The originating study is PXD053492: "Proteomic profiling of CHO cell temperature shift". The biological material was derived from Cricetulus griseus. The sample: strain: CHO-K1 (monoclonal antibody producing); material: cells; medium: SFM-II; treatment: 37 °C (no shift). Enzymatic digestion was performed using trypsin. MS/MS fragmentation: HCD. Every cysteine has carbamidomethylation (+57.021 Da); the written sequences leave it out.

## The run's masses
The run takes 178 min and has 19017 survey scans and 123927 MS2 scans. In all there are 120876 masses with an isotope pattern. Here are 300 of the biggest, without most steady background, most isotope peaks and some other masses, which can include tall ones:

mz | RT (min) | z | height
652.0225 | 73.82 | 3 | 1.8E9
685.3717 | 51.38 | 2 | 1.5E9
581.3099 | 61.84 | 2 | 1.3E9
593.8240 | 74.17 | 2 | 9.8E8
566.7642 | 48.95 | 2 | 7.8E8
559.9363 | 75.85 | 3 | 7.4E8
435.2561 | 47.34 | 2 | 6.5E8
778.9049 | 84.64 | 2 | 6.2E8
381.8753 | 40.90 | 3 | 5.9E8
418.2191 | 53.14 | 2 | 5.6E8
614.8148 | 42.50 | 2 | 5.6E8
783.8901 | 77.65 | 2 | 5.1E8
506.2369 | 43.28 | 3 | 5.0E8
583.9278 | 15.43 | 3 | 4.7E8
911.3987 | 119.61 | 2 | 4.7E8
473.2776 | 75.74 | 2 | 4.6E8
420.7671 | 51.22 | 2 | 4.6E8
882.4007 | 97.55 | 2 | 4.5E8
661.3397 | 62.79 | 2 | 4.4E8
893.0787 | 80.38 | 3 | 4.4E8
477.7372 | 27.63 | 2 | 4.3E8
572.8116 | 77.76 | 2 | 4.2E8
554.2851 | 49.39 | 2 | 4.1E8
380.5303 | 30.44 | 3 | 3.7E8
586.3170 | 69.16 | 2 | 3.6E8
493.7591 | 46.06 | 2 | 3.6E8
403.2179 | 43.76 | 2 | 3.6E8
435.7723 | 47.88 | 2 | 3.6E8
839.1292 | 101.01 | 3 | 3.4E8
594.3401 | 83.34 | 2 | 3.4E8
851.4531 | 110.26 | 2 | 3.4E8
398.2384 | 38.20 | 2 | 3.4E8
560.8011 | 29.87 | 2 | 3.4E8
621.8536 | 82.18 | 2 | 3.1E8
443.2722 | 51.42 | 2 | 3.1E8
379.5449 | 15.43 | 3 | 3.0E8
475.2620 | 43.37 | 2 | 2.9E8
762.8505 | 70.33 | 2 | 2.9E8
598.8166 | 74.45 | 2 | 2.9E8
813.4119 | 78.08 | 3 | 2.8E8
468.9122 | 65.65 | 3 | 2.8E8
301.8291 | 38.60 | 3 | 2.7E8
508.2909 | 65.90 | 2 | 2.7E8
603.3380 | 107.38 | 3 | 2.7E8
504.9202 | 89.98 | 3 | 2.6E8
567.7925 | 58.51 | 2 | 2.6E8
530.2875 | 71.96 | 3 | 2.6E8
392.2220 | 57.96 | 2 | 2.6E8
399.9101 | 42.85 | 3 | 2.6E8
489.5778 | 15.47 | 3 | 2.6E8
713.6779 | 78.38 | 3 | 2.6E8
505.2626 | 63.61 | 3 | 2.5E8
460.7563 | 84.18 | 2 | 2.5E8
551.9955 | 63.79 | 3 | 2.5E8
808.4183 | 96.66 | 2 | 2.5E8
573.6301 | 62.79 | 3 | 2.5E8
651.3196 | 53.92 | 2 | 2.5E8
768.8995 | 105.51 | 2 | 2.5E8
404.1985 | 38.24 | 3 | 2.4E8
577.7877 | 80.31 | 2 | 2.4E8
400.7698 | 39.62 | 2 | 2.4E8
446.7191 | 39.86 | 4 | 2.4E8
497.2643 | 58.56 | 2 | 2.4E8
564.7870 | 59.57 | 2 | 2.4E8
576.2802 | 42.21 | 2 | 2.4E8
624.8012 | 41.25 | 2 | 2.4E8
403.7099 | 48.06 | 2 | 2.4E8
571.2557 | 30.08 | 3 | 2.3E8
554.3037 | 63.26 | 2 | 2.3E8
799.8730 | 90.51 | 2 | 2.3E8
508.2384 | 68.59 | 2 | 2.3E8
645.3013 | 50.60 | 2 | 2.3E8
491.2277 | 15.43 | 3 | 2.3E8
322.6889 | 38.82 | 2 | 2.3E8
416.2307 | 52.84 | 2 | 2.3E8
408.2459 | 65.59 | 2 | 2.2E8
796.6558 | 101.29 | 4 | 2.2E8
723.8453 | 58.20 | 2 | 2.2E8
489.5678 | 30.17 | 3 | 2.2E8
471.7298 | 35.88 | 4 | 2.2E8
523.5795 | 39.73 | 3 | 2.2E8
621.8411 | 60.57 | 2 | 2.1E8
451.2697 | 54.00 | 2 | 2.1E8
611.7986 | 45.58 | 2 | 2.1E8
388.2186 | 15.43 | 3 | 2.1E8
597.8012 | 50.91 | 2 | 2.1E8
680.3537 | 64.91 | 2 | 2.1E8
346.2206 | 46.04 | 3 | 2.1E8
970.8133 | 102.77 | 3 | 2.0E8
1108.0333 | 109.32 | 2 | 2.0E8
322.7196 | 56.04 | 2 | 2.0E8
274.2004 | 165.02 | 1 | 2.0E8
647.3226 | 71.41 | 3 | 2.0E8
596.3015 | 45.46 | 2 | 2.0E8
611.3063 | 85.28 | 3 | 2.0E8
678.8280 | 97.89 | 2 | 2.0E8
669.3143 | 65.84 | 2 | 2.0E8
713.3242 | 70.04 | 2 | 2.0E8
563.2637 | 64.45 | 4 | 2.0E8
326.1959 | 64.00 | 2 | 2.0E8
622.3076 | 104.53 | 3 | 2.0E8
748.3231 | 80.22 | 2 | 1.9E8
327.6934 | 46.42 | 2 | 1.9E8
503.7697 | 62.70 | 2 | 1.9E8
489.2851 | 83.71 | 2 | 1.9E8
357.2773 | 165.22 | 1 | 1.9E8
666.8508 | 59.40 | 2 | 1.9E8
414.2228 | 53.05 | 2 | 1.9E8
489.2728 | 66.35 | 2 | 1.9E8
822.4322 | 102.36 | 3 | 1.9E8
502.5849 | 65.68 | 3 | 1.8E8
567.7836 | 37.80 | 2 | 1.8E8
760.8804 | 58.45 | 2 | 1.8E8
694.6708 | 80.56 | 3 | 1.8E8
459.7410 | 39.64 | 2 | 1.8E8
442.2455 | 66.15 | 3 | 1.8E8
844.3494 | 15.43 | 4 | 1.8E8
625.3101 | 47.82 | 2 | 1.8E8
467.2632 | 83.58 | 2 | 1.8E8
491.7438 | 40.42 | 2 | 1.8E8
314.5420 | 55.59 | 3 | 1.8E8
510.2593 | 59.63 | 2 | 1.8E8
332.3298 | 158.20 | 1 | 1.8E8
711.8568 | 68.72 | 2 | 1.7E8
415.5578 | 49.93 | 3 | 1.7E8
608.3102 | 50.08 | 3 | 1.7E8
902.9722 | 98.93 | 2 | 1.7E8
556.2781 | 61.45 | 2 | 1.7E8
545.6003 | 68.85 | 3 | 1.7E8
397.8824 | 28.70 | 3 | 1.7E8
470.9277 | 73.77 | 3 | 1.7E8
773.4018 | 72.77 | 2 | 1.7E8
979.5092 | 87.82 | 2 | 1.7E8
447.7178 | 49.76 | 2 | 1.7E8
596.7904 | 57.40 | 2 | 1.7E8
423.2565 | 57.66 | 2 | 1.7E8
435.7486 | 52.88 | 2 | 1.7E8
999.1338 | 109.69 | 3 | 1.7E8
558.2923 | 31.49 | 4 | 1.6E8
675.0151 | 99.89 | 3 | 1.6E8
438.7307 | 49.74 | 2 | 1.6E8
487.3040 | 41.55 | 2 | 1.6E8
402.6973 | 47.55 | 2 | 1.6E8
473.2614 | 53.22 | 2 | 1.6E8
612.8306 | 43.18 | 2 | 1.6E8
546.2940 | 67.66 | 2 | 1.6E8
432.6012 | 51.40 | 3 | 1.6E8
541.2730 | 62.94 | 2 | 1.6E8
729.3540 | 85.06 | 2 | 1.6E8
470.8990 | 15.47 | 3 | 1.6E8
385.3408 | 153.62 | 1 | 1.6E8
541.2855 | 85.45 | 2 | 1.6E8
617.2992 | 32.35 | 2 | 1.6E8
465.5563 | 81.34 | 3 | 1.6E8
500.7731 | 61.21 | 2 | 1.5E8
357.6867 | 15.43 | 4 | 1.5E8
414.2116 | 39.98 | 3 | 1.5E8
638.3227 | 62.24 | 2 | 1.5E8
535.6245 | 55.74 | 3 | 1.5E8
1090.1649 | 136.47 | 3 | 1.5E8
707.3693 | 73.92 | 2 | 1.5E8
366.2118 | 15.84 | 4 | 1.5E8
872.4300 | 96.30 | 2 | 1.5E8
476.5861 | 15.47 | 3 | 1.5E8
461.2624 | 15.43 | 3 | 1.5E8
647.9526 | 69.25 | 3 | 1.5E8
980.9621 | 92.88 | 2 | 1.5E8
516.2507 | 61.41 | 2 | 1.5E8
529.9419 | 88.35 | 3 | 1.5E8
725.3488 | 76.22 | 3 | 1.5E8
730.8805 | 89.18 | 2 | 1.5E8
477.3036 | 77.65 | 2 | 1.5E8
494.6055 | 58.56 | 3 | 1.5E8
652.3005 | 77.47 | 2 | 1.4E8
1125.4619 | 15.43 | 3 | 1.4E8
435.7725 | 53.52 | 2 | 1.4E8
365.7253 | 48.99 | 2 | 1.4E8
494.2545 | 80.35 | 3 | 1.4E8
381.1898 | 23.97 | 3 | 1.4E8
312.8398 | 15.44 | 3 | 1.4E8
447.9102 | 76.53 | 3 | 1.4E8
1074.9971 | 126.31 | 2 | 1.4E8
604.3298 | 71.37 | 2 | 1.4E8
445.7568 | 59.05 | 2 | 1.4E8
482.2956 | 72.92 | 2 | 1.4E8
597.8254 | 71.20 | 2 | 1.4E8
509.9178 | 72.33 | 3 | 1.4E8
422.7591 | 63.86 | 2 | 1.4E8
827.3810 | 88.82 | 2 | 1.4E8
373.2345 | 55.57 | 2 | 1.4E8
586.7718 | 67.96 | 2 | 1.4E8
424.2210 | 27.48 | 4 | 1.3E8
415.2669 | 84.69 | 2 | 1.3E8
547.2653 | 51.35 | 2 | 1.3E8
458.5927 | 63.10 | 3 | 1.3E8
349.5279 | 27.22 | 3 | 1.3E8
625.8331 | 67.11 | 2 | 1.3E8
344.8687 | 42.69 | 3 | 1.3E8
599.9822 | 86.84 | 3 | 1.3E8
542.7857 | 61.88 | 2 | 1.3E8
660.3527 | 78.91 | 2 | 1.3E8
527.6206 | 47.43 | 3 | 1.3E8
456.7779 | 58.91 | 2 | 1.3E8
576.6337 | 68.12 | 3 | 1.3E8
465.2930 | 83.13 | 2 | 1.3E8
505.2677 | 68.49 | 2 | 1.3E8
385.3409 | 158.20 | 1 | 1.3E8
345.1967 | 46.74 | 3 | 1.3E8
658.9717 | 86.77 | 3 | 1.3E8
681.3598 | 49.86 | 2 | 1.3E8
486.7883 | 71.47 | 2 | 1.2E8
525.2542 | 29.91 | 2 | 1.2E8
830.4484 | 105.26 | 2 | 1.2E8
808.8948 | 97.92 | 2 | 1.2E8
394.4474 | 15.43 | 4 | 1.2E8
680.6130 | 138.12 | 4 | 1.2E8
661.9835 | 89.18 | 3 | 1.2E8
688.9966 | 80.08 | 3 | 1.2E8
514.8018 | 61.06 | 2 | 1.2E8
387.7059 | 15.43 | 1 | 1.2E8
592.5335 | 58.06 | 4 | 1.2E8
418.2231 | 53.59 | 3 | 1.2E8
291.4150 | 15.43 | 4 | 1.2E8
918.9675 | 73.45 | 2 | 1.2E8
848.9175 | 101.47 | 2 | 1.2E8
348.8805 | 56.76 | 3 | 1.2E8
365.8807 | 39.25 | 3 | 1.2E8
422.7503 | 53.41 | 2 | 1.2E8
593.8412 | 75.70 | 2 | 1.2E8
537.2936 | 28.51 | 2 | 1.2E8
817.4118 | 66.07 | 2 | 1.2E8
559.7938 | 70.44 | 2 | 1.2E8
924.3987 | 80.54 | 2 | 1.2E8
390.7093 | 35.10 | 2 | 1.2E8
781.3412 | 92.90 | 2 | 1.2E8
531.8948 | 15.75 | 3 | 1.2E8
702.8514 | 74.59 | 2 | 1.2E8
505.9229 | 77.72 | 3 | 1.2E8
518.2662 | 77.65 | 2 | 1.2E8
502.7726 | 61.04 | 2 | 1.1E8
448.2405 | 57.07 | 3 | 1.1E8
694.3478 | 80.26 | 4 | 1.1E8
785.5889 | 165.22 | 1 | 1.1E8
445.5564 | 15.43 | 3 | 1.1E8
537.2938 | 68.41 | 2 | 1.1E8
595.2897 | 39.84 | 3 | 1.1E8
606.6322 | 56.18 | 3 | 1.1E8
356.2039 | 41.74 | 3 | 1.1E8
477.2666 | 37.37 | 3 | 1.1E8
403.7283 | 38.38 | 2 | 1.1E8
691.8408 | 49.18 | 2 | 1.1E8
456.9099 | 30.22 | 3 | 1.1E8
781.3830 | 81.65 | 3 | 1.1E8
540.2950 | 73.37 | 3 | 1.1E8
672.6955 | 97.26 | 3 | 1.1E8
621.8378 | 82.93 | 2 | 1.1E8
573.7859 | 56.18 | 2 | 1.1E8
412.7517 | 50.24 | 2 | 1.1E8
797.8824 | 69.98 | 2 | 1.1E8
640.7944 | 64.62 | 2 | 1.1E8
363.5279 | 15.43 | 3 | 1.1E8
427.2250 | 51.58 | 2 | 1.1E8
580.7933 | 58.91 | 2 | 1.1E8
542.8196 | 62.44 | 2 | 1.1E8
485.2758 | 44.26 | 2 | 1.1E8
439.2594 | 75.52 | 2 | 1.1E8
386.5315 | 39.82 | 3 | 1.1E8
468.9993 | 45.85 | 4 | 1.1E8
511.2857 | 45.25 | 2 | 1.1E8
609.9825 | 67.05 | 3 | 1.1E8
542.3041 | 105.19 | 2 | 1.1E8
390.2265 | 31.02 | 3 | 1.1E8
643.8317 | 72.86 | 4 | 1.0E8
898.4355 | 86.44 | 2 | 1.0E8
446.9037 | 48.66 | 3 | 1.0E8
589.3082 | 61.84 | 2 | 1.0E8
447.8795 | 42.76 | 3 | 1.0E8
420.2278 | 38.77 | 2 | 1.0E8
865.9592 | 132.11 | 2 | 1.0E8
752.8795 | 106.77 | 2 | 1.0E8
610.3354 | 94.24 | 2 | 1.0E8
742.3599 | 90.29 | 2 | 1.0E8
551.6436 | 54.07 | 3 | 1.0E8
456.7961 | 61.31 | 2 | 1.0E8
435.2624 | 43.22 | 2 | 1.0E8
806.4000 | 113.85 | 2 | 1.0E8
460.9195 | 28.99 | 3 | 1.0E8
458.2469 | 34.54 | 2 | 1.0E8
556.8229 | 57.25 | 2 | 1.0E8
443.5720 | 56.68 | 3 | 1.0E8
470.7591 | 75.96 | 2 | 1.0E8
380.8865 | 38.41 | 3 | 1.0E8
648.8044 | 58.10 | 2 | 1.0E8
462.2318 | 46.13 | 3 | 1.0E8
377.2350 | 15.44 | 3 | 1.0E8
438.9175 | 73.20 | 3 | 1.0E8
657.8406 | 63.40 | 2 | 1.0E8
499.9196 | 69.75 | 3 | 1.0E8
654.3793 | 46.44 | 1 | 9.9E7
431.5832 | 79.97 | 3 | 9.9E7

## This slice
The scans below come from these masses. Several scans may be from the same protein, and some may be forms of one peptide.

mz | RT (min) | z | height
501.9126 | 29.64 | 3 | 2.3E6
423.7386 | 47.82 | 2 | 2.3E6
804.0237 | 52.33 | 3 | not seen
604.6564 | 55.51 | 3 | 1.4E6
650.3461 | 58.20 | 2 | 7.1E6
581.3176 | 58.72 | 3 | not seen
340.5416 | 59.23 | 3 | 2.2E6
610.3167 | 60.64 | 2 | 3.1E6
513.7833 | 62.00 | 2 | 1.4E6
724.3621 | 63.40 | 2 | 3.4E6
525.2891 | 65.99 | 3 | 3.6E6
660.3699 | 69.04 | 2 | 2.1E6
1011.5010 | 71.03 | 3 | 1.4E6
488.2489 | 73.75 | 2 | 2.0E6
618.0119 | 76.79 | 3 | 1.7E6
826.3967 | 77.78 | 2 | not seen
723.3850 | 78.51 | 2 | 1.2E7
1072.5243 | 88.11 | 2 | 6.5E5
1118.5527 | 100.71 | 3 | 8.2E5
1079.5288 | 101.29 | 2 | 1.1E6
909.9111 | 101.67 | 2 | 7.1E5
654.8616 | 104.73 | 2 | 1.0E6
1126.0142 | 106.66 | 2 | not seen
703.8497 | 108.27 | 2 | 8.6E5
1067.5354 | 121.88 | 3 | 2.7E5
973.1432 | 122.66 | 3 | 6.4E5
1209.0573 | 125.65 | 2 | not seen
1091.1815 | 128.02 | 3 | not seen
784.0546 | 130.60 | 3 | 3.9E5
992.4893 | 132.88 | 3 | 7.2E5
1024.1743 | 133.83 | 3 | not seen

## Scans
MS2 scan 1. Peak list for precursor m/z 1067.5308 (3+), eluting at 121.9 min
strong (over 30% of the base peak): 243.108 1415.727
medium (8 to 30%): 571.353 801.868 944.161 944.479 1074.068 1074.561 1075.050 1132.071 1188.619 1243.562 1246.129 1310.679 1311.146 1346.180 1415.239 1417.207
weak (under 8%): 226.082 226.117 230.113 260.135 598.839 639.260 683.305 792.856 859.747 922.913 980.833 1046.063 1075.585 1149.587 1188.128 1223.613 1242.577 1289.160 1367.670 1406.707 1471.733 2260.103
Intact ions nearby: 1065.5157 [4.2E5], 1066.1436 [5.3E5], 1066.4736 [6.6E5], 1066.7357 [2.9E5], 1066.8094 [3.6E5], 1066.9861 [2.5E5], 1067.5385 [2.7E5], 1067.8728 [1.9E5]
Explained peaks:
571.353  y5
598.839  y11 2+
1046.063  y18 2+
1074.561  y19 2+ +G
1132.071  y20 2+ +D
1188.619  y21 2+ +L
1246.129  y22 2+ +D
1415.727  y25 2+ +PLE
243.108  b3 +NGA
1406.707  y25-H2O 2+
226.082  b3-NH3
226.117  int. QP
Peptide candidates: {"NGAQPLEDLDGFQELFQ(deam)TPVGTRDPVTVR": "tentative", "NGAQPLEDLDGFQ(deam)ELFQTPVGTRDPVTVR": "tentative"}
Protein: Proliferation marker protein Ki-67 isoform X4 (Mki67, A0A9J7JL39)

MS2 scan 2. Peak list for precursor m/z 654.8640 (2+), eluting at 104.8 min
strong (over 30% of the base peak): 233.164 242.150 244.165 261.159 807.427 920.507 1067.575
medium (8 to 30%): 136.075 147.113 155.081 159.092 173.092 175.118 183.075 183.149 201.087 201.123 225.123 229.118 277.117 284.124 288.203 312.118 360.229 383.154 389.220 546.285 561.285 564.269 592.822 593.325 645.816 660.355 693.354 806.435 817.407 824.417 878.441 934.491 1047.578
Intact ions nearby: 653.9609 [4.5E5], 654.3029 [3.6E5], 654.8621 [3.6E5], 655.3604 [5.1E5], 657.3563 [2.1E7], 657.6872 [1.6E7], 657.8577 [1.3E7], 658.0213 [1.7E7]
Explained peaks:
147.113  y1 +K
244.165  y2 +P
660.355  y6
807.427  y7 +F
920.507  y8 +I
1067.575  y9 +F
242.150  b2 +LQ
389.220  b3 +F
225.123  b2-NH3
201.123  int. SI
229.118  int. ID
233.164  int. FI-CO
261.159  int. FI
Peptide candidates: {"LQFIFTSIDPK": "firm"}
Protein: Kinetochore protein SPC25 (Spc25, G3GU82)

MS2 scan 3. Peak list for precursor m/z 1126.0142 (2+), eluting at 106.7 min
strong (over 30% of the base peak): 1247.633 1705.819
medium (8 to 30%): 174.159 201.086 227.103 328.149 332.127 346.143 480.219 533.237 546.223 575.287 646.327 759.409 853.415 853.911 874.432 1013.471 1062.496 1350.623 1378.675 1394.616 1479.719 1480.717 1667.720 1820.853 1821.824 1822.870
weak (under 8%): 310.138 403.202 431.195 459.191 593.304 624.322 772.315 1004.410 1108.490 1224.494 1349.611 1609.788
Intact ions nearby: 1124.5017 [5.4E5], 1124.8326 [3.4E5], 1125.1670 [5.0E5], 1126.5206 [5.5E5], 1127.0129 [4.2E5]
Explained peaks:
575.287  y5
646.327  y6 +A
759.409  y7 +I
874.432  y8 +D
1247.633  y11 +PYL
624.322  y11 2+
1378.675  y12 +M
1479.719  y13 +T
1705.819  y15 +PE
853.415  y15 2+
1820.853  y16 +D
201.086  b2 +AE
332.127  b3 +M
431.195  b4 +V
546.223  b5 +D
772.315  b7 +PE
1004.410  b9 +TM
403.202  a4
227.103  int. PE
310.138  int. PET-H2O
328.149  int. PET
346.143  int. MVD
459.191  int. PETM
853.911  y15 2+ 13C
1480.717  y13 13C
Peptide candidates: {"AEMVDPETMPYLDIANQTGR": "firm"}
Protein: NEDD8 ultimate buster 1 (Nub1, A0A8C2MF37)

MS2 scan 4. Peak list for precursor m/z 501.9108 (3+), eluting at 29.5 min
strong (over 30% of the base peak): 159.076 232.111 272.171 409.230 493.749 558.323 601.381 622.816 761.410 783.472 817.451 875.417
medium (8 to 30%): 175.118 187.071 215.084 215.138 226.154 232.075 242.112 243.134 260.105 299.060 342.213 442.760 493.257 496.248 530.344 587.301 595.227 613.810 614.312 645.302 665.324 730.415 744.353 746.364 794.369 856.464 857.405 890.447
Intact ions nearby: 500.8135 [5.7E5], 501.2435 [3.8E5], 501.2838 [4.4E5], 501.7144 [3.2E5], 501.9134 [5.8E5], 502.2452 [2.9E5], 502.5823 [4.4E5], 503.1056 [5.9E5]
Explained peaks:
558.323  y6
783.472  y8 +PK
442.760  y9 2+ +T
587.301  y11 2+ +CE
622.816  y12 2+ +A
260.105  b2 +CV
613.810  y12-H2O 2+
614.312  y12-NH3 2+
232.111  a2
Peptide candidates: {"CVACETPKPGTGVK": "good"}
Protein: Nuclear pore complex protein Nup153 (Nup153, A0A8C2MQX2)

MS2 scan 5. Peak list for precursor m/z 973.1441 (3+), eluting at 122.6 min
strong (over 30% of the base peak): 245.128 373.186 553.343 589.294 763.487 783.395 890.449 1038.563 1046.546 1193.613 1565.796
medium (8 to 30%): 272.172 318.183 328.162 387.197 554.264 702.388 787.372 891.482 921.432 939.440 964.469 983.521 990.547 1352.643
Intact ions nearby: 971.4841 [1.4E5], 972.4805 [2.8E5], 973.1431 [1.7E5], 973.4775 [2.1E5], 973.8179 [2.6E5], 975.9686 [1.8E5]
Explained peaks:
589.294  y5
702.388  y6 +L
890.449  y8 +ST
1046.546  y10 +GV
1193.613  y11 +F
1565.796  y14 +PFQ
783.395  y14 2+
318.183  b3 +FGL
939.440  b9
1352.643  b14
921.432  b9-H2O
245.128  int. PF
373.186  int. PFQ
Peptide candidates: {"FGLYSGLSNPASSAPFQFGVSTLGQQEK": "good"}
Protein: Nuclear pore complex protein Nup153 (Nup153, A0A8C2MQX2)

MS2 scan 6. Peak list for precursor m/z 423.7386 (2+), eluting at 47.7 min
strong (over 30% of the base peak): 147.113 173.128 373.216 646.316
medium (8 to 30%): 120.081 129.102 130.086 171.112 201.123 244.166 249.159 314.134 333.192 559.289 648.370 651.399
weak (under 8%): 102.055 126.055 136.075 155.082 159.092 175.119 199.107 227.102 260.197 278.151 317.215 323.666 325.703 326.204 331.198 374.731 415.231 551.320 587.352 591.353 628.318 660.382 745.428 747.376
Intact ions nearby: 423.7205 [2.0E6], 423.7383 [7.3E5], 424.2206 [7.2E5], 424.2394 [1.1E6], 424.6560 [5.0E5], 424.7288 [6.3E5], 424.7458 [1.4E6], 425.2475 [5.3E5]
Explained peaks:
147.113  y1 +K
244.166  y2 +P
331.198  y3 +S
591.353  y5 +FI
648.370  y6 +G
745.428  y7 +P
373.216  y7 2+
199.107  b2 +TP
129.102  y1-H2O
130.086  y1-NH3
171.112  a2
415.231  precursor-NH3 2+
120.081  F immonium
Peptide candidates: {"TPGFISPK": "firm"}
Protein: Nuclear pore complex protein Nup153 (Nup153, A0A8C2MQX2)

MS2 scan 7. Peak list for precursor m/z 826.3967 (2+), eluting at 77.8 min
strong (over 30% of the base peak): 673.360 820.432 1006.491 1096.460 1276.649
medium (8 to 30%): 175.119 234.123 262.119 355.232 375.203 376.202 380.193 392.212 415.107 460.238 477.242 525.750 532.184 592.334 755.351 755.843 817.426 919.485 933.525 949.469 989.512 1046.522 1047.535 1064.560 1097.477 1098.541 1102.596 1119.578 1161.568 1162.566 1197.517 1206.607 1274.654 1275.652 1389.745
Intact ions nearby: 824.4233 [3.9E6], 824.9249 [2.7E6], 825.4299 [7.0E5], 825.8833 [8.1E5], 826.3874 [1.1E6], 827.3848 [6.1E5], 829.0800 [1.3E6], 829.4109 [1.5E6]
Explained peaks:
392.212  y4
592.334  y6 +TV
820.432  y8 +DL
933.525  y9 +L
1064.560  y10 +M
1047.535  y10-NH3
Peptide candidates: {"ESENQMLDLTVTGSK": "good"}
Protein: Proliferation marker protein Ki-67 isoform X4 (Mki67, A0A9J7JL39)
Likely co-fragmented peptide: VDDDSLGEFPVTNSR/2 at m/z 825.88, with y1 175.119, y4 477.242, b5 532.184, y6 673.360, y8 949.469, y9 1006.491, y10 1119.578, y11 1206.607

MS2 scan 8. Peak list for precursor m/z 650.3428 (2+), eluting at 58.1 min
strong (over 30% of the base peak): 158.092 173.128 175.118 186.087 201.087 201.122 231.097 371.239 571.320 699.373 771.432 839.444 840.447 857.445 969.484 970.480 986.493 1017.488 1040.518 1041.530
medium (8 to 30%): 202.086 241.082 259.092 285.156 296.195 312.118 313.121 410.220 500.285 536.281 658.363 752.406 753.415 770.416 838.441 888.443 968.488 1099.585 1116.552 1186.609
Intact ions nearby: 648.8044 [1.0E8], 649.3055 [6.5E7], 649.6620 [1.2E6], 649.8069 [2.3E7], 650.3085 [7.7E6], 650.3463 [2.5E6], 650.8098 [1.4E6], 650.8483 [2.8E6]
Explained peaks:
175.118  y1 +R
371.239  y3 +PV
500.285  y4 +E
571.320  y5 +A
699.373  y6 +Q
770.416  y7 +A
857.445  y8 +S
986.493  y9 +E
1099.585  y10 +L
1186.609  y11 +S
201.122  b2 +LS
158.092  y1-NH3
752.406  y7-H2O
839.444  y8-H2O
968.488  y9-H2O
296.195  b3-H2O
173.128  a2
201.087  int. AE
Peptide candidates: {"LSLESAQAEPVR": "good"}
Protein: Proliferation marker protein Ki-67 isoform X4 (Mki67, A0A9J7JL39)
Likely co-fragmented peptide: NAVESYTYNIK/2 at m/z 651.32, with b2 186.087, b3 285.156, y7 888.443, y8 1017.488, y9 1116.552

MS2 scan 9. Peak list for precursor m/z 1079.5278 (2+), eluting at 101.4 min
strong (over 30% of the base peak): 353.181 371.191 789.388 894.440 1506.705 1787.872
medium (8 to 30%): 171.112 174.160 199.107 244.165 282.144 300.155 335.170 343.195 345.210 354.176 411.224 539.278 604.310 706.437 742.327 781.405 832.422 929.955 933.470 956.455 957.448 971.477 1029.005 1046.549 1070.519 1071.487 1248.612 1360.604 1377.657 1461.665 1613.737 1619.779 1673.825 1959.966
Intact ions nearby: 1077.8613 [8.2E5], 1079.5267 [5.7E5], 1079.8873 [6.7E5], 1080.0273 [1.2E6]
Explained peaks:
244.165  y2 +PK
345.210  y3 +T
604.310  y5 +MQ
832.422  y7 +DI
933.470  y8 +T
1046.549  y9 +I
1248.612  y11 +SD
1377.657  y12 +E
1506.705  y13 +E
1619.779  y14 +L
1787.872  y16 +PA
894.440  y16 2+
929.955  y17 2+ +A
1959.966  y18 +T
1029.005  y19 2+ +P
199.107  b2 +TP
300.155  b3 +T
371.191  b4 +A
539.278  b6 +PA
781.405  b8 +LE
971.477  y18-H2O 2+
282.144  b3-H2O
353.181  b4-H2O
171.112  a2
343.195  a4
1070.519  precursor-H2O 2+
411.224  int. PALE
Peptide candidates: {"TPTAPALEESDITDIMQTPK": "firm"}
Protein: Proliferation marker protein Ki-67 isoform X4 (Mki67, A0A9J7JL39)

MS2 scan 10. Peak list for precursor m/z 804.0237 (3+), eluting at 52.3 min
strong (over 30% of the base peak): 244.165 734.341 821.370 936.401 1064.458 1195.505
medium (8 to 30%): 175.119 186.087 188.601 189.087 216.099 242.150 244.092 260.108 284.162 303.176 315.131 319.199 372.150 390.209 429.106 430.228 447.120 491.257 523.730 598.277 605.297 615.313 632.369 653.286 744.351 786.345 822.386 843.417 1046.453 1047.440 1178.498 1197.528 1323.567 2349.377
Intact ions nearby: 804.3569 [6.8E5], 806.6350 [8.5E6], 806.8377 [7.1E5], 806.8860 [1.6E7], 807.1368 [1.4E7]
Explained peaks:
175.119  y1 +R
303.176  y2 +Q
390.209  y3 +S
491.257  y4 +T
605.297  y5 +N
734.341  y6 +E
821.370  y7 +S
936.401  y8 +D
1064.458  y9 +Q
1195.505  y10 +M
1323.567  y11 +Q
189.087  b2 +TS
430.228  b4 +LQ
615.313  b6 +GQ
744.351  b7 +E
843.417  b8 +V
1046.453  y9-H2O
1047.440  y9-NH3
523.730  y9-H2O 2+
653.286  y11-H2O 2+
284.162  b3-H2O
598.277  b6-NH3
1197.528  b11-NH3
186.087  int. QG
216.099  int. NT
242.150  int. LQ
244.092  int. DQ
260.108  int. QM
315.131  int. GQE
372.150  int. DQQ
Peptide candidates: {"TSLQGQEVDQQMQDSENTSQR isolated at M+1": "firm"}
Protein: Proliferation marker protein Ki-67 isoform X4 (Mki67, A0A9J7JL39)

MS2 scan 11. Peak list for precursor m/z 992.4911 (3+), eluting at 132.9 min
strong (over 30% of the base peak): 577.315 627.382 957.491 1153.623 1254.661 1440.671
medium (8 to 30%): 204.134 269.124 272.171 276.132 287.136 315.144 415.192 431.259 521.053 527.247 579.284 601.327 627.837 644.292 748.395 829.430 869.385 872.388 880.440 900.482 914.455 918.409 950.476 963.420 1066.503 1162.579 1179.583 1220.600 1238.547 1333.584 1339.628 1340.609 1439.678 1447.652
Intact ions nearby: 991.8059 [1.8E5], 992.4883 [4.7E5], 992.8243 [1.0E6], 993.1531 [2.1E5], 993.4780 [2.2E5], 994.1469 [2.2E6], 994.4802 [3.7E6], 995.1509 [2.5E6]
Explained peaks:
204.134  y2 +GK
431.259  y4 +NI
627.382  y6 +PV
829.430  y8 +SD
900.482  y9 +A
957.491  y10 +G
1153.623  y12 +PV
577.315  y12 2+
1254.661  y13 +T
627.837  y13 2+
950.476  y18 2+
287.136  b3 +AQS
644.292  b6 +LED
872.388  b8 +LD
1333.584  b12
269.124  b3-H2O
276.132  int. FQ
527.247  int. PVGASD
Peptide candidates: {"AQSLEDLDGFQELFQTPVGASDPVNIGK": "good"}
Protein: Proliferation marker protein Ki-67 isoform X4 (Mki67, A0A9J7JL39)

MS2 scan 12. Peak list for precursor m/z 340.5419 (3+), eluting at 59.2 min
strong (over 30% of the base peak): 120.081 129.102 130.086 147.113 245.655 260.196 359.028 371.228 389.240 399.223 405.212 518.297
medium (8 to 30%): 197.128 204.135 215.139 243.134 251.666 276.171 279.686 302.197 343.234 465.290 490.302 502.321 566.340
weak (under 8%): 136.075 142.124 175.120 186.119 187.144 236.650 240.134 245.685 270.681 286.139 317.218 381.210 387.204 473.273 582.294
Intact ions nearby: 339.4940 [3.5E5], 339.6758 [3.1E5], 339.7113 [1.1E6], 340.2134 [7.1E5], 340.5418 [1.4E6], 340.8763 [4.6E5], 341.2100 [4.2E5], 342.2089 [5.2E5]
Explained peaks:
147.113  y1 +K
260.196  y2 +L
389.240  y3 +E
502.321  y4 +I
251.666  y4 2+
276.171  b2 +FK
405.212  b3 +E
518.297  b4 +I
129.102  y1-H2O
130.086  y1-NH3
371.228  y3-H2O
186.119  y3-H2O 2+
387.204  b3-H2O
490.302  a4
215.139  int. EI-CO
243.134  int. EI
120.081  F immonium
Peptide candidates: {"FKEIIELK": "firm"}
Protein: Proliferation marker protein Ki-67 isoform X4 (Mki67, A0A9J7JL39)

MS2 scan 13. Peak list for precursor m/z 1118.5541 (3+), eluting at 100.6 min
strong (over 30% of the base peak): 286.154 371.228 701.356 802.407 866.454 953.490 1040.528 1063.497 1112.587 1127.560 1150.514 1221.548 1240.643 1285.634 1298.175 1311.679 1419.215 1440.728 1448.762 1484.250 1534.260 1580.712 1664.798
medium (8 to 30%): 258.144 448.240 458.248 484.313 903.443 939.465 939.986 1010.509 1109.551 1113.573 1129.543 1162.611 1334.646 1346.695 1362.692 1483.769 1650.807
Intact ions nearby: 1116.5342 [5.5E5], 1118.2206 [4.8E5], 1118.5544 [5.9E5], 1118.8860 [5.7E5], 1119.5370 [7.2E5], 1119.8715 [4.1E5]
Explained peaks:
448.240  y4
866.454  y8
953.490  y9 +S
1040.528  y10 +S
1127.560  y11 +S
1240.643  y12 +L
1311.679  y13 +A
1440.728  y14 +E
1112.587  y21 2+
1298.175  y25 2+
1419.215  y27 2+ +NQ
1534.260  y29 2+ +TE
286.154  b2 +VW
1129.543  b10
1285.634  b11 +R
1113.573  b20 2+
1109.551  y11-H2O
258.144  int. SAV
Peptide candidates: {"VWTENQNSAVRPLQTSTEALSSSFSLAETAK isolated at M+1": "good"}
Protein: Proliferation marker protein Ki-67 isoform X4 (Mki67, A0A9J7JL39)

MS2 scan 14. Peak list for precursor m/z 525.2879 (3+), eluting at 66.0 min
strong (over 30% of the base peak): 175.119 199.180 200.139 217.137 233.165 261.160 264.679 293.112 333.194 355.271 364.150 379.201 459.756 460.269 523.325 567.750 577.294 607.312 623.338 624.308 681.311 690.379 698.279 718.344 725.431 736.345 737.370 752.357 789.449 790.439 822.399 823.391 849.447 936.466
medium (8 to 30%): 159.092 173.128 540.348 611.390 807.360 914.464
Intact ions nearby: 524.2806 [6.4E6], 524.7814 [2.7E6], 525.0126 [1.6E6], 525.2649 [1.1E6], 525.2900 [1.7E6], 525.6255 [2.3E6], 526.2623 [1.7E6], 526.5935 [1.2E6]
Explained peaks:
379.201  y3 +TMK
607.312  y5 +EV
736.345  y6 +E
849.447  y7 +L
355.271  b3 +KLL
540.348  b5 +AN
611.390  b6 +A
725.431  b7 +N
718.344  y6-H2O
523.325  b5-NH3
Peptide candidates: {"KLLANANLEEVTMK": "firm"}
Protein: Protein DEK (A0A8C2LGP8)

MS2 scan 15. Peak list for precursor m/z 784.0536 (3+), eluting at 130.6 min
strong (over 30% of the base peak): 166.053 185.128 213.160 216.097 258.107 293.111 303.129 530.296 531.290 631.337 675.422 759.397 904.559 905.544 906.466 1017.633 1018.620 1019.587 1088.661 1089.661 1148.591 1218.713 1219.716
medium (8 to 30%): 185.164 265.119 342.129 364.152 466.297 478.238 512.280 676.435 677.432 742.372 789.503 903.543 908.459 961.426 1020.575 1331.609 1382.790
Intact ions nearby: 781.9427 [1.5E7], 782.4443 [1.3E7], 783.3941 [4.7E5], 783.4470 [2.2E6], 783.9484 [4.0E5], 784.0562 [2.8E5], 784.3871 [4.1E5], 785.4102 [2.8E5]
Explained peaks:
530.296  y5
631.337  y6 +T
759.397  y7 +Q
906.466  y8 +F
1148.591  y10 +EL
216.097  b2 +SQ
303.129  b3 +S
961.426  b9
1331.609  b12 +LQE
512.280  y5-H2O
742.372  y7-NH3
342.129  int. PED
Peptide candidates: {"SQSPEDLFGLQELFQTPASQK": "good"}
Protein: Proliferation marker protein Ki-67 isoform X4 (Mki67, A0A9J7JL39)

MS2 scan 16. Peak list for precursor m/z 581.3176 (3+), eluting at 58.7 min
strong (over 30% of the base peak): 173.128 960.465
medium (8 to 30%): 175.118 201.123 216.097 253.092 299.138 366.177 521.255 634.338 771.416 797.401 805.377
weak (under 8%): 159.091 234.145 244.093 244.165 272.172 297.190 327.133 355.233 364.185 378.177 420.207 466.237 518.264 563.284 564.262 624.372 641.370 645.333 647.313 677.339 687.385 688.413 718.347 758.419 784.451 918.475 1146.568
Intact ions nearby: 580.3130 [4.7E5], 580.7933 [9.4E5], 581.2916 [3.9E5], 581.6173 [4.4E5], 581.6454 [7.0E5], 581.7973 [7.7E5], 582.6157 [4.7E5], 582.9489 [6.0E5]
Explained peaks:
175.118  y1 +R
518.264  y4 +TQN
647.313  y5 +E
718.347  y6 +A
805.377  y7 +S
918.475  y8 +L
1146.568  y10 +EV
771.416  y14 2+
201.123  b2 +SI
173.128  a2
297.190  int. PAK
624.372  int. PAKVEV
Peptide candidates: {"SIPAKVEVLSAETQNR": "firm"}
Protein: Proliferation marker protein Ki-67 isoform X4 (Mki67, A0A9J7JL39)
Likely co-fragmented peptide: SIYYITGESK/2 at m/z 580.79, with y2 234.145, b3 364.185, y4 420.207, y5 521.255, y6 634.338, y7 797.401, y8 960.465

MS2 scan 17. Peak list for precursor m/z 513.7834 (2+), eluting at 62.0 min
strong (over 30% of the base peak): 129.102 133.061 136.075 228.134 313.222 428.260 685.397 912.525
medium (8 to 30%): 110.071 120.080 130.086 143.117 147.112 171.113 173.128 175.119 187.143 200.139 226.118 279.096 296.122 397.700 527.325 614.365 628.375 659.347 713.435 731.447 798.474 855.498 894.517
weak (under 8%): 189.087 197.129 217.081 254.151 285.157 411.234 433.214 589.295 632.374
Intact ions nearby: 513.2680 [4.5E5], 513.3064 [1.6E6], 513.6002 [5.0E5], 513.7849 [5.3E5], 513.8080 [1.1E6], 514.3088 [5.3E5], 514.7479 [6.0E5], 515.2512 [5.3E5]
Explained peaks:
133.061  y1 +N
296.122  y2 +Y
200.139  b2 +KA
632.374  b6
731.447  b7 +V
894.517  b8 +Y
279.096  y2-NH3
614.365  b6-H2O
713.435  b7-H2O
120.080  F immonium
136.075  Y immonium
Peptide candidates: {"KAFIATVYN": "firm"}
Protein: Kinetochore protein SPC25 (Spc25, G3GU82)

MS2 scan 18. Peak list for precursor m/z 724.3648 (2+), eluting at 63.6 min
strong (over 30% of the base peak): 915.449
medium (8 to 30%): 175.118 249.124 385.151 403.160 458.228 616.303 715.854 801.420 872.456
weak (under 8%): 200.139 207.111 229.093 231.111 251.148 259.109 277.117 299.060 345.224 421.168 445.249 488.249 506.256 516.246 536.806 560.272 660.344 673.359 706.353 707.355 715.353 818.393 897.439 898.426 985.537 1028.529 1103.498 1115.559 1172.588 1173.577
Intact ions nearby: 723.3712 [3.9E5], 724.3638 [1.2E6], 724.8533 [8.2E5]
Explained peaks:
175.118  y1 +R
445.249  y4 +NGV
560.272  y5 +D
673.359  y6 +L
801.420  y7 +Q
872.456  y8 +A
985.537  y9 +L
207.111  a2
715.353  precursor-H2O 2+
715.854  precursor-NH3 2+
Peptide candidates: {"YANNLAQLDNGVR": "firm"}
Protein: Ubiquitin carboxyl-terminal hydrolase (Usp13, A0A061IJ31)

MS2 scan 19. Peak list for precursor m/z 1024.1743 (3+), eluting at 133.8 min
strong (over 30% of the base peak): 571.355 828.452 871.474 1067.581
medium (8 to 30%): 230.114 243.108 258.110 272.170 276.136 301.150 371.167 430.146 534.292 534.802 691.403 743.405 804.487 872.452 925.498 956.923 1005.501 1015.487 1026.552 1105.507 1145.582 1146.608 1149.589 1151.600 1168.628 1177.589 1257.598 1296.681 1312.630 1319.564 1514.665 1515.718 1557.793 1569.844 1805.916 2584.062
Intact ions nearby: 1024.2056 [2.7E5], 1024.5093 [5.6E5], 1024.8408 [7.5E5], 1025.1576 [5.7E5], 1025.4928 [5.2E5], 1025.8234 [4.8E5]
Explained peaks:
571.355  y5
743.405  y7 +GD
871.474  y9 +GA
1067.581  y11 +PV
534.292  y11 2+
1168.628  y12 +T
1296.681  y13 +Q
243.108  b3 +NGA
371.167  b4 +Q
1514.665  b14
1151.600  y12-NH3
230.114  int. QT
258.110  int. QE
276.136  int. FQ
Peptide candidates: {"NGAQPLEDLDGFQELFQTPVGAGDPVTVR": "good"}
Protein: Proliferation marker protein Ki-67 isoform X4 (Mki67, A0A9J7JL39)

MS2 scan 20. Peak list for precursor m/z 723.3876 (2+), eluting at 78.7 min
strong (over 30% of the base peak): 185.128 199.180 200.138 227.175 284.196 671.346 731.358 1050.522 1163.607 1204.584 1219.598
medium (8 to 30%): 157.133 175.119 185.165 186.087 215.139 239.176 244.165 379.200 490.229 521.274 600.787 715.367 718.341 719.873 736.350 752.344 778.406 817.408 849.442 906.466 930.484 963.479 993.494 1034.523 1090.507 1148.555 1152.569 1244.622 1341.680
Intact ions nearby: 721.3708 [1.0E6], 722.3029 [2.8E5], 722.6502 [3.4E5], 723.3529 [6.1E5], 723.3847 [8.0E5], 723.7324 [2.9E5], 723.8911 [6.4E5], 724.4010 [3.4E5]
Relative to scan 14, the neutral mass is about 128.08 Da lighter. The peaks in common include that scan's y3, y6 and y7.
Explained peaks:
379.200  y3 +TMK
736.350  y6 +EEV
849.442  y7 +L
963.479  y8 +N
1034.523  y9 +A
1148.555  y10 +N
1219.598  y11 +A
227.175  b2 +LL
718.341  y6-H2O
199.180  a2
Peptide candidates: {"LLANANLEEVTMK": "firm"}
Protein: Protein DEK (A0A8C2LGP8)

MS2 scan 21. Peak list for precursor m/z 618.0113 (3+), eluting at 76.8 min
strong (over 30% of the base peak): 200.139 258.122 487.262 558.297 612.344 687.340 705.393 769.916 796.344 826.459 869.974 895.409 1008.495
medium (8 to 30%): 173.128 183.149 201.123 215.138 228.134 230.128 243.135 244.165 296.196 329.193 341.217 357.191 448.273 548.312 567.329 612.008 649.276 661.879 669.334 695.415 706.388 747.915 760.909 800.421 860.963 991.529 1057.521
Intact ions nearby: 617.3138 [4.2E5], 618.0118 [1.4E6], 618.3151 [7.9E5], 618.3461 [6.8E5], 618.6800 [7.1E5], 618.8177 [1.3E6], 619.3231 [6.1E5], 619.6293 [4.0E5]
Explained peaks:
448.273  y8 2+
548.312  y10 2+ +AE
612.344  y11 2+ +Q
661.879  y12 2+ +V
705.393  y13 2+ +S
769.916  y14 2+ +E
826.459  y15 2+ +L
869.974  y16 2+ +S
201.123  b2 +LS
760.909  y14-H2O 2+
860.963  y16-H2O 2+
296.196  b3-H2O
173.128  a2
612.008  precursor-H2O 3+
215.138  int. LE-CO
243.135  int. LE
Peptide candidates: {"LSLESVQAEPVRIPASR": "firm"}
Protein: Proliferation marker protein Ki-67 isoform X4 (Mki67, A0A9J7JL39)
Likely co-fragmented peptide: NILVFGEDGSGK/2 at m/z 618.31, with b2 228.134, b3 341.217, y7 649.276, y8 796.344, y9 895.409, y10 1008.495

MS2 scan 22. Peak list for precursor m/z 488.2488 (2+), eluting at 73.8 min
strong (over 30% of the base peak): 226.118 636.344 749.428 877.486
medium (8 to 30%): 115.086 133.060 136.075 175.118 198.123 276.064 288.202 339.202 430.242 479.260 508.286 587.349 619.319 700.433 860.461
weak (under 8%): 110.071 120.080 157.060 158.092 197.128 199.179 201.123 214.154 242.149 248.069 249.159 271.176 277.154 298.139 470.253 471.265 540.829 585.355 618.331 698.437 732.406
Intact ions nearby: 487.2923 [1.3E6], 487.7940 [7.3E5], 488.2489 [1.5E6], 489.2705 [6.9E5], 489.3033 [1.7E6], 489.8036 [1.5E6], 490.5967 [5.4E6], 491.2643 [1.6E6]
Explained peaks:
175.118  y1 +R
288.202  y2 +I
587.349  y5 +GLE
700.433  y6 +L
860.461  y7 +C
276.064  b2 +DC
158.092  y1-NH3
271.176  y2-NH3
248.069  a2
Peptide candidates: {"DCLGLEIR": "firm"}
Protein: Kinetochore protein SPC25 (Spc25, G3GU82)

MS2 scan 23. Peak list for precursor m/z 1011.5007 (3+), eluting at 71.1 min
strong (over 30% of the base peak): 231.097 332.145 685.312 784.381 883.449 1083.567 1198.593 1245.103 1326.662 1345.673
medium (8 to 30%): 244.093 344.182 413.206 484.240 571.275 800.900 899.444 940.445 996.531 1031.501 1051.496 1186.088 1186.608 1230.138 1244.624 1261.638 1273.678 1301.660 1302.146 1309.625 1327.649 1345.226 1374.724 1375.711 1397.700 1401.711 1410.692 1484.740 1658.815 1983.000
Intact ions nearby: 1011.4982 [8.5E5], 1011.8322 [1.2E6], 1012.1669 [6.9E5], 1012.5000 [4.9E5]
Explained peaks:
484.240  y4
571.275  y5 +S
685.312  y6 +N
784.381  y7 +V
883.449  y8 +V
996.531  y9 +I
1083.567  y10 +S
1198.593  y11 +D
1326.662  y12 +Q
1397.700  y13 +A
1484.740  y14 +S
1658.815  y16 +SS
1186.088  y23 2+
1301.660  y26 2+ +GSS
1401.711  y28 2+ +LS
231.097  b2 +TE
344.182  b3 +L
1051.496  b11
1261.638  b13 +PI
1374.724  b14 +L
1309.625  y12-NH3
413.206  b4-H2O
1244.624  b13-NH3
244.093  int. QD
Peptide candidates: {"TELSGSSSSSKPILSSSAQDSIVVNSSSYK": "firm"}
Protein: Nuclear pore complex protein Nup153 (Nup153, A0A8C2MQX2)

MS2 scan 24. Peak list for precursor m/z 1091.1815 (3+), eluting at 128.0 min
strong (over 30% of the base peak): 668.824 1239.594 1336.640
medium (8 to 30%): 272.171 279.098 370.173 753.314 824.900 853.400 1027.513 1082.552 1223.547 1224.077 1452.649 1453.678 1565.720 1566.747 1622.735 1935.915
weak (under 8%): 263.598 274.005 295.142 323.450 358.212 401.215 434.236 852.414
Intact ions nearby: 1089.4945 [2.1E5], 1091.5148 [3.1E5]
Explained peaks: no assignments
Peptide candidates: unidentified

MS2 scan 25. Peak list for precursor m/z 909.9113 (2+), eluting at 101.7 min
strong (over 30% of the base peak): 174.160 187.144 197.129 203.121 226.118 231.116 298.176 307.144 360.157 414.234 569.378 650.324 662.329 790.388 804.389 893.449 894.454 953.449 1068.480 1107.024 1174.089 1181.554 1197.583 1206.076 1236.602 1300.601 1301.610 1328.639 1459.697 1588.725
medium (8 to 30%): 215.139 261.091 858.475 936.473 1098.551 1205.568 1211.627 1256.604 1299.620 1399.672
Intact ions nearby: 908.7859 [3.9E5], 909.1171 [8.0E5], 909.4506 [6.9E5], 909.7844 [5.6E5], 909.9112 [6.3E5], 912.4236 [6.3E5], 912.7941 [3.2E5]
Explained peaks:
307.144  y2 +CK
662.329  y5 +NQL
790.388  y6 +Q
953.449  y7 +Y
1068.480  y8 +D
1181.554  y9 +L
1328.639  y10 +F
1459.697  y11 +M
1588.725  y12 +E
231.116  b2 +MV
360.157  b3 +E
203.121  a2
261.091  int. EM
Peptide candidates: {"MVEMFLDYQNQLCK": "firm"}
Protein: Kinetochore protein SPC25 (Spc25, G3GU82)

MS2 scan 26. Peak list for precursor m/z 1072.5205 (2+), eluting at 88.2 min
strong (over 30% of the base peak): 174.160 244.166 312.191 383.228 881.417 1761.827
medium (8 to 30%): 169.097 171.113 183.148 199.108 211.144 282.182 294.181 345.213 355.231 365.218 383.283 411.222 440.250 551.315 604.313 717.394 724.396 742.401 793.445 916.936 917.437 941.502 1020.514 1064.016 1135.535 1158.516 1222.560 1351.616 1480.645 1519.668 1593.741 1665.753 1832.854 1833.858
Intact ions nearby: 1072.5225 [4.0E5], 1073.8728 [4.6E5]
Explained peaks:
244.166  y2 +PK
345.213  y3 +T
604.313  y5 +MQ
717.394  y6 +I
1020.514  y9 +STD
1135.535  y10 +D
1222.560  y11 +S
1351.616  y12 +E
1480.645  y13 +E
1593.741  y14 +L
1761.827  y16 +PA
881.417  y16 2+
1832.854  y17 +A
916.936  y17 2+
199.108  b2 +TP
312.191  b3 +I
383.228  b4 +A
551.315  b6 +PA
793.445  b8 +LE
294.181  b3-H2O
365.218  b4-H2O
171.113  a2
355.231  a4
1064.016  precursor-NH3 2+
169.097  int. AP
183.148  int. PI-CO
211.144  int. PI
282.182  int. PIA
411.222  int. PALE
917.437  y17 2+ 13C
1833.858  y17 13C
Peptide candidates: {"TPIAPALEESDSTDIMQTPK": "firm"}
Protein: a variant or close relative of Proliferation marker protein Ki-67 isoform X4 (Mki67, A0A9J7JL39)

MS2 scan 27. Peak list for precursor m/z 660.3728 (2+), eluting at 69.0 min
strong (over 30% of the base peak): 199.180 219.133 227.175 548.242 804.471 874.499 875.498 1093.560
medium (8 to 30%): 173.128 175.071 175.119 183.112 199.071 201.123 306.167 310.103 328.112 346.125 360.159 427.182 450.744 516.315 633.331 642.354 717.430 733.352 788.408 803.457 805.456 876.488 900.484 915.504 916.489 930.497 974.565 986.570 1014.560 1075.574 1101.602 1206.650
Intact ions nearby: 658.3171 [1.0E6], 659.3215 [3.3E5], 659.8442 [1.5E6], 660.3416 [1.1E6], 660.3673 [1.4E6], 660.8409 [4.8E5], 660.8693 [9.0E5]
Explained peaks:
219.133  y2 +SL
306.167  y3 +S
930.497  y9
1093.560  y10 +Y
1206.650  y11 +L
227.175  b2 +LL
915.504  b8
1101.602  b10 +VS
201.123  y2-H2O
199.180  a2
175.071  int. SS
Peptide candidates: {"LLYNRPGTVSSL": "good"}
Protein: Protein DEK (A0A8C2LGP8)

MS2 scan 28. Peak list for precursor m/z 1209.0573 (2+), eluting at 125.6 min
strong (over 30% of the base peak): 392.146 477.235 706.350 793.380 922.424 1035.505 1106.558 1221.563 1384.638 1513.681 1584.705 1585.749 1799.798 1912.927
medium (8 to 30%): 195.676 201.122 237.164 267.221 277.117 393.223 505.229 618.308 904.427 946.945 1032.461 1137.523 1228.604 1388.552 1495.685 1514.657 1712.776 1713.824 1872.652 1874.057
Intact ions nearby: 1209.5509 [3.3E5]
Explained peaks:
393.223  y3 +AFR
706.350  y6 +PSE
793.380  y7 +S
922.424  y8 +E
1035.505  y9 +L
1106.558  y10 +A
1221.563  y11 +D
1384.638  y12 +Y
1513.681  y13 +E
1584.705  y14 +A
1712.776  y15 +Q
1799.798  y16 +S
277.117  b2 +FE
392.146  b3 +D
505.229  b4 +I
618.308  b5 +L
904.427  b8 +SQA
1495.685  b13
477.235  a4
201.122  int. LS
Peptide candidates: {"FEDILSQAEYDALESPSEAFR": "firm"}
Protein: Polymerase (RNA) I polypeptide E (Polr1e, A0A8C2QDS2)

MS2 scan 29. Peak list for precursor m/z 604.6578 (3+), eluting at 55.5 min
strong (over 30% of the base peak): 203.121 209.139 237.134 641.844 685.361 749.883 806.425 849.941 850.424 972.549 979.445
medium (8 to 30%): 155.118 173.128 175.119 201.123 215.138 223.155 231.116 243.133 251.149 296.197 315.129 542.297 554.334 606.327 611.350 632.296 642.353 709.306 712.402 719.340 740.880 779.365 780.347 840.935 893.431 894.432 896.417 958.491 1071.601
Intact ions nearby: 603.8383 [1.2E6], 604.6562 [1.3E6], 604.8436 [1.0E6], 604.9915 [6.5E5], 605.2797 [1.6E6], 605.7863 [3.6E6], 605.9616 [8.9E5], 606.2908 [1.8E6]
Explained peaks:
175.119  y1 +R
542.297  y10 2+
606.327  y11 2+ +Q
641.844  y12 2+ +A
685.361  y13 2+ +S
749.883  y14 2+ +E
806.425  y15 2+ +L
849.941  y16 2+ +S
201.123  b2 +LS
740.880  y14-H2O 2+
840.935  y16-H2O 2+
296.197  b3-H2O
173.128  a2
215.138  int. LE-CO
243.133  int. LE
Peptide candidates: {"LSLESAQAEPVRTPASR": "firm"}
Protein: Proliferation marker protein Ki-67 isoform X4 (Mki67, A0A9J7JL39)

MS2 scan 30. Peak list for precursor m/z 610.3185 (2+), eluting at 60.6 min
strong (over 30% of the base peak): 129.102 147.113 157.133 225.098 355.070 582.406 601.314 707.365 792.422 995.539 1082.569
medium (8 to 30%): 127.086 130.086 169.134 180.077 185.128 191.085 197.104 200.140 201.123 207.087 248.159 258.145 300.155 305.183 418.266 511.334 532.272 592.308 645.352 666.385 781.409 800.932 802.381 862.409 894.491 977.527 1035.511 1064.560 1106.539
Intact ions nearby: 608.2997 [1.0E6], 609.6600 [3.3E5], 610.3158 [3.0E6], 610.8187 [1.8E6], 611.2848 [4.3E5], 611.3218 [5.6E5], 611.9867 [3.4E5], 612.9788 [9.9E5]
Explained peaks:
147.113  y1 +K
248.159  y2 +T
305.183  y3 +G
418.266  y4 +L
666.385  y6 +FT
781.409  y7 +D
894.491  y8 +L
995.539  y9 +T
1082.569  y10 +S
225.098  b2 +HS
802.381  b7
129.102  y1-H2O
130.086  y1-NH3
977.527  y9-H2O
1064.560  y10-H2O
207.087  b2-H2O
197.104  a2
601.314  precursor-H2O 2+
Peptide candidates: {"HSTLDFTLGTK": "firm"}
Protein: Spermine synthase (Sms, A0A8C2LC58)

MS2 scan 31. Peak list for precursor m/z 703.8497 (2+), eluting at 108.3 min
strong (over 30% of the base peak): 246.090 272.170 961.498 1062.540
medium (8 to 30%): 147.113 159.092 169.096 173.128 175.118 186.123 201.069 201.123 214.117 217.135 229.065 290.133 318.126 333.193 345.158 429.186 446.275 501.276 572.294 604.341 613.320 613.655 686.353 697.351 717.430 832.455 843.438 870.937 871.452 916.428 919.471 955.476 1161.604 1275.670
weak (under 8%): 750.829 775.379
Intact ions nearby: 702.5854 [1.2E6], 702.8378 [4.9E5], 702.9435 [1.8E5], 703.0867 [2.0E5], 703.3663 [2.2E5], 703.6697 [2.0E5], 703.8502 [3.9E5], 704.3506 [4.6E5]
Explained peaks:
147.113  y1 +K
333.193  y2 +W
446.275  y3 +L
604.341  y5 +SA
717.430  y6 +L
832.455  y7 +D
961.498  y8 +E
1062.540  y9 +T
1161.604  y10 +V
246.090  b2 +MN
345.158  b3 +V
229.065  b2-NH3
173.128  int. VT-CO
186.123  int. NV-CO
201.123  int. VT
214.117  int. NV
159.092  W immonium
Peptide candidates: {"MNVTEDLSALWK": "firm"}
Protein: Proliferation marker protein Ki-67 isoform X4 (Mki67, A0A9J7JL39)

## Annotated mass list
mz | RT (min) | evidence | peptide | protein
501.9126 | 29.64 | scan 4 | CVACETPKPGTGVK | Nup153
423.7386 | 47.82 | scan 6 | TPGFISPK | Nup153
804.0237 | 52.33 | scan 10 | TSLQGQEVDQQMQDSENTSQR isolated at M+1 | Mki67
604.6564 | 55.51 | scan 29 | LSLESAQAEPVRTPASR | Mki67
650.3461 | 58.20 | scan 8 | LSLESAQAEPVR | Mki67
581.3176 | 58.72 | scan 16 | SIPAKVEVLSAETQNR | Mki67
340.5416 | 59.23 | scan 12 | FKEIIELK | Mki67
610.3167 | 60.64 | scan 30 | HSTLDFTLGTK | Sms
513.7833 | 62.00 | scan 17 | KAFIATVYN | Spc25
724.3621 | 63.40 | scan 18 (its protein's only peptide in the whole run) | YANNLAQLDNGVR | Usp13 (rests on one peptide)
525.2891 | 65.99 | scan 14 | KLLANANLEEVTMK | Protein DEK (A0A8C2LGP8)
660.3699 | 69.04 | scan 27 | LLYNRPGTVSSL | Protein DEK (A0A8C2LGP8)
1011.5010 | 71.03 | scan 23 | TELSGSSSSSKPILSSSAQDSIVVNSSSYK | Nup153
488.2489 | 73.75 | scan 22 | DCLGLEIR | Spc25
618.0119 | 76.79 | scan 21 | LSLESVQAEPVRIPASR | Mki67
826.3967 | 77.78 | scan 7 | ESENQMLDLTVTGSK | Mki67
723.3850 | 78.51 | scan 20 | LLANANLEEVTMK | Protein DEK (A0A8C2LGP8)
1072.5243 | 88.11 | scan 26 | TPIAPALEESDSTDIMQTPK | a variant or close relative of Mki67
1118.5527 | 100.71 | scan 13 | VWTENQNSAVRPLQTSTEALSSSFSLAETAK isolated at M+1 | Mki67
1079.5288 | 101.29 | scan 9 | TPTAPALEESDITDIMQTPK | Mki67
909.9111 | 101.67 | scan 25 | MVEMFLDYQNQLCK | Spc25
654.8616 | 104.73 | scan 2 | LQFIFTSIDPK | Spc25
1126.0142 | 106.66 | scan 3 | AEMVDPETMPYLDIANQTGR | Nub1
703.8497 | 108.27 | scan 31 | MNVTEDLSALWK | Mki67
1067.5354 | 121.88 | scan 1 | NGAQPLEDLDGFQELFQ(deam)TPVGTRDPVTVR (site uncertain) | Mki67
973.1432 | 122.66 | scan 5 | FGLYSGLSNPASSAPFQFGVSTLGQQEK | Nup153
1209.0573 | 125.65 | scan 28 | FEDILSQAEYDALESPSEAFR | Polr1e
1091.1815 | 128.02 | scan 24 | unlabelled | -
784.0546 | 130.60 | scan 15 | SQSPEDLFGLQELFQTPASQK | Mki67
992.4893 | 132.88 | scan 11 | AQSLEDLDGFQELFQTPVGASDPVNIGK | Mki67
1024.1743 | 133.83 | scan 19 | NGAQPLEDLDGFQELFQTPVGAGDPVTVR | Mki67

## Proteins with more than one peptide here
- Scans 1, 7, 8, 9, 10, 11, 12, 13, 15, 16, 19, 21, 26, 29 and 31: 15 peptides of Proliferation marker protein Ki-67 isoform X4 (Mki67, A0A9J7JL39) or of its close relatives.
- Scans 2, 17, 22 and 25: 4 peptides of Kinetochore protein SPC25 (Spc25, G3GU82). These scans cover residues 59-72, 142-149, 156-166 and 218-226 of its 226 residues.
- Scans 4, 5, 6 and 23: 4 peptides of Nuclear pore complex protein Nup153 (Nup153, A0A8C2MQX2). These scans cover residues 554-583, 610-617, 737-750 and 973-1000 of its 1466 residues.
- Scans 14, 20 and 27: 3 peptides of Protein DEK (A0A8C2LGP8). These scans cover residues 112-123 and 332-345 of its 385 residues.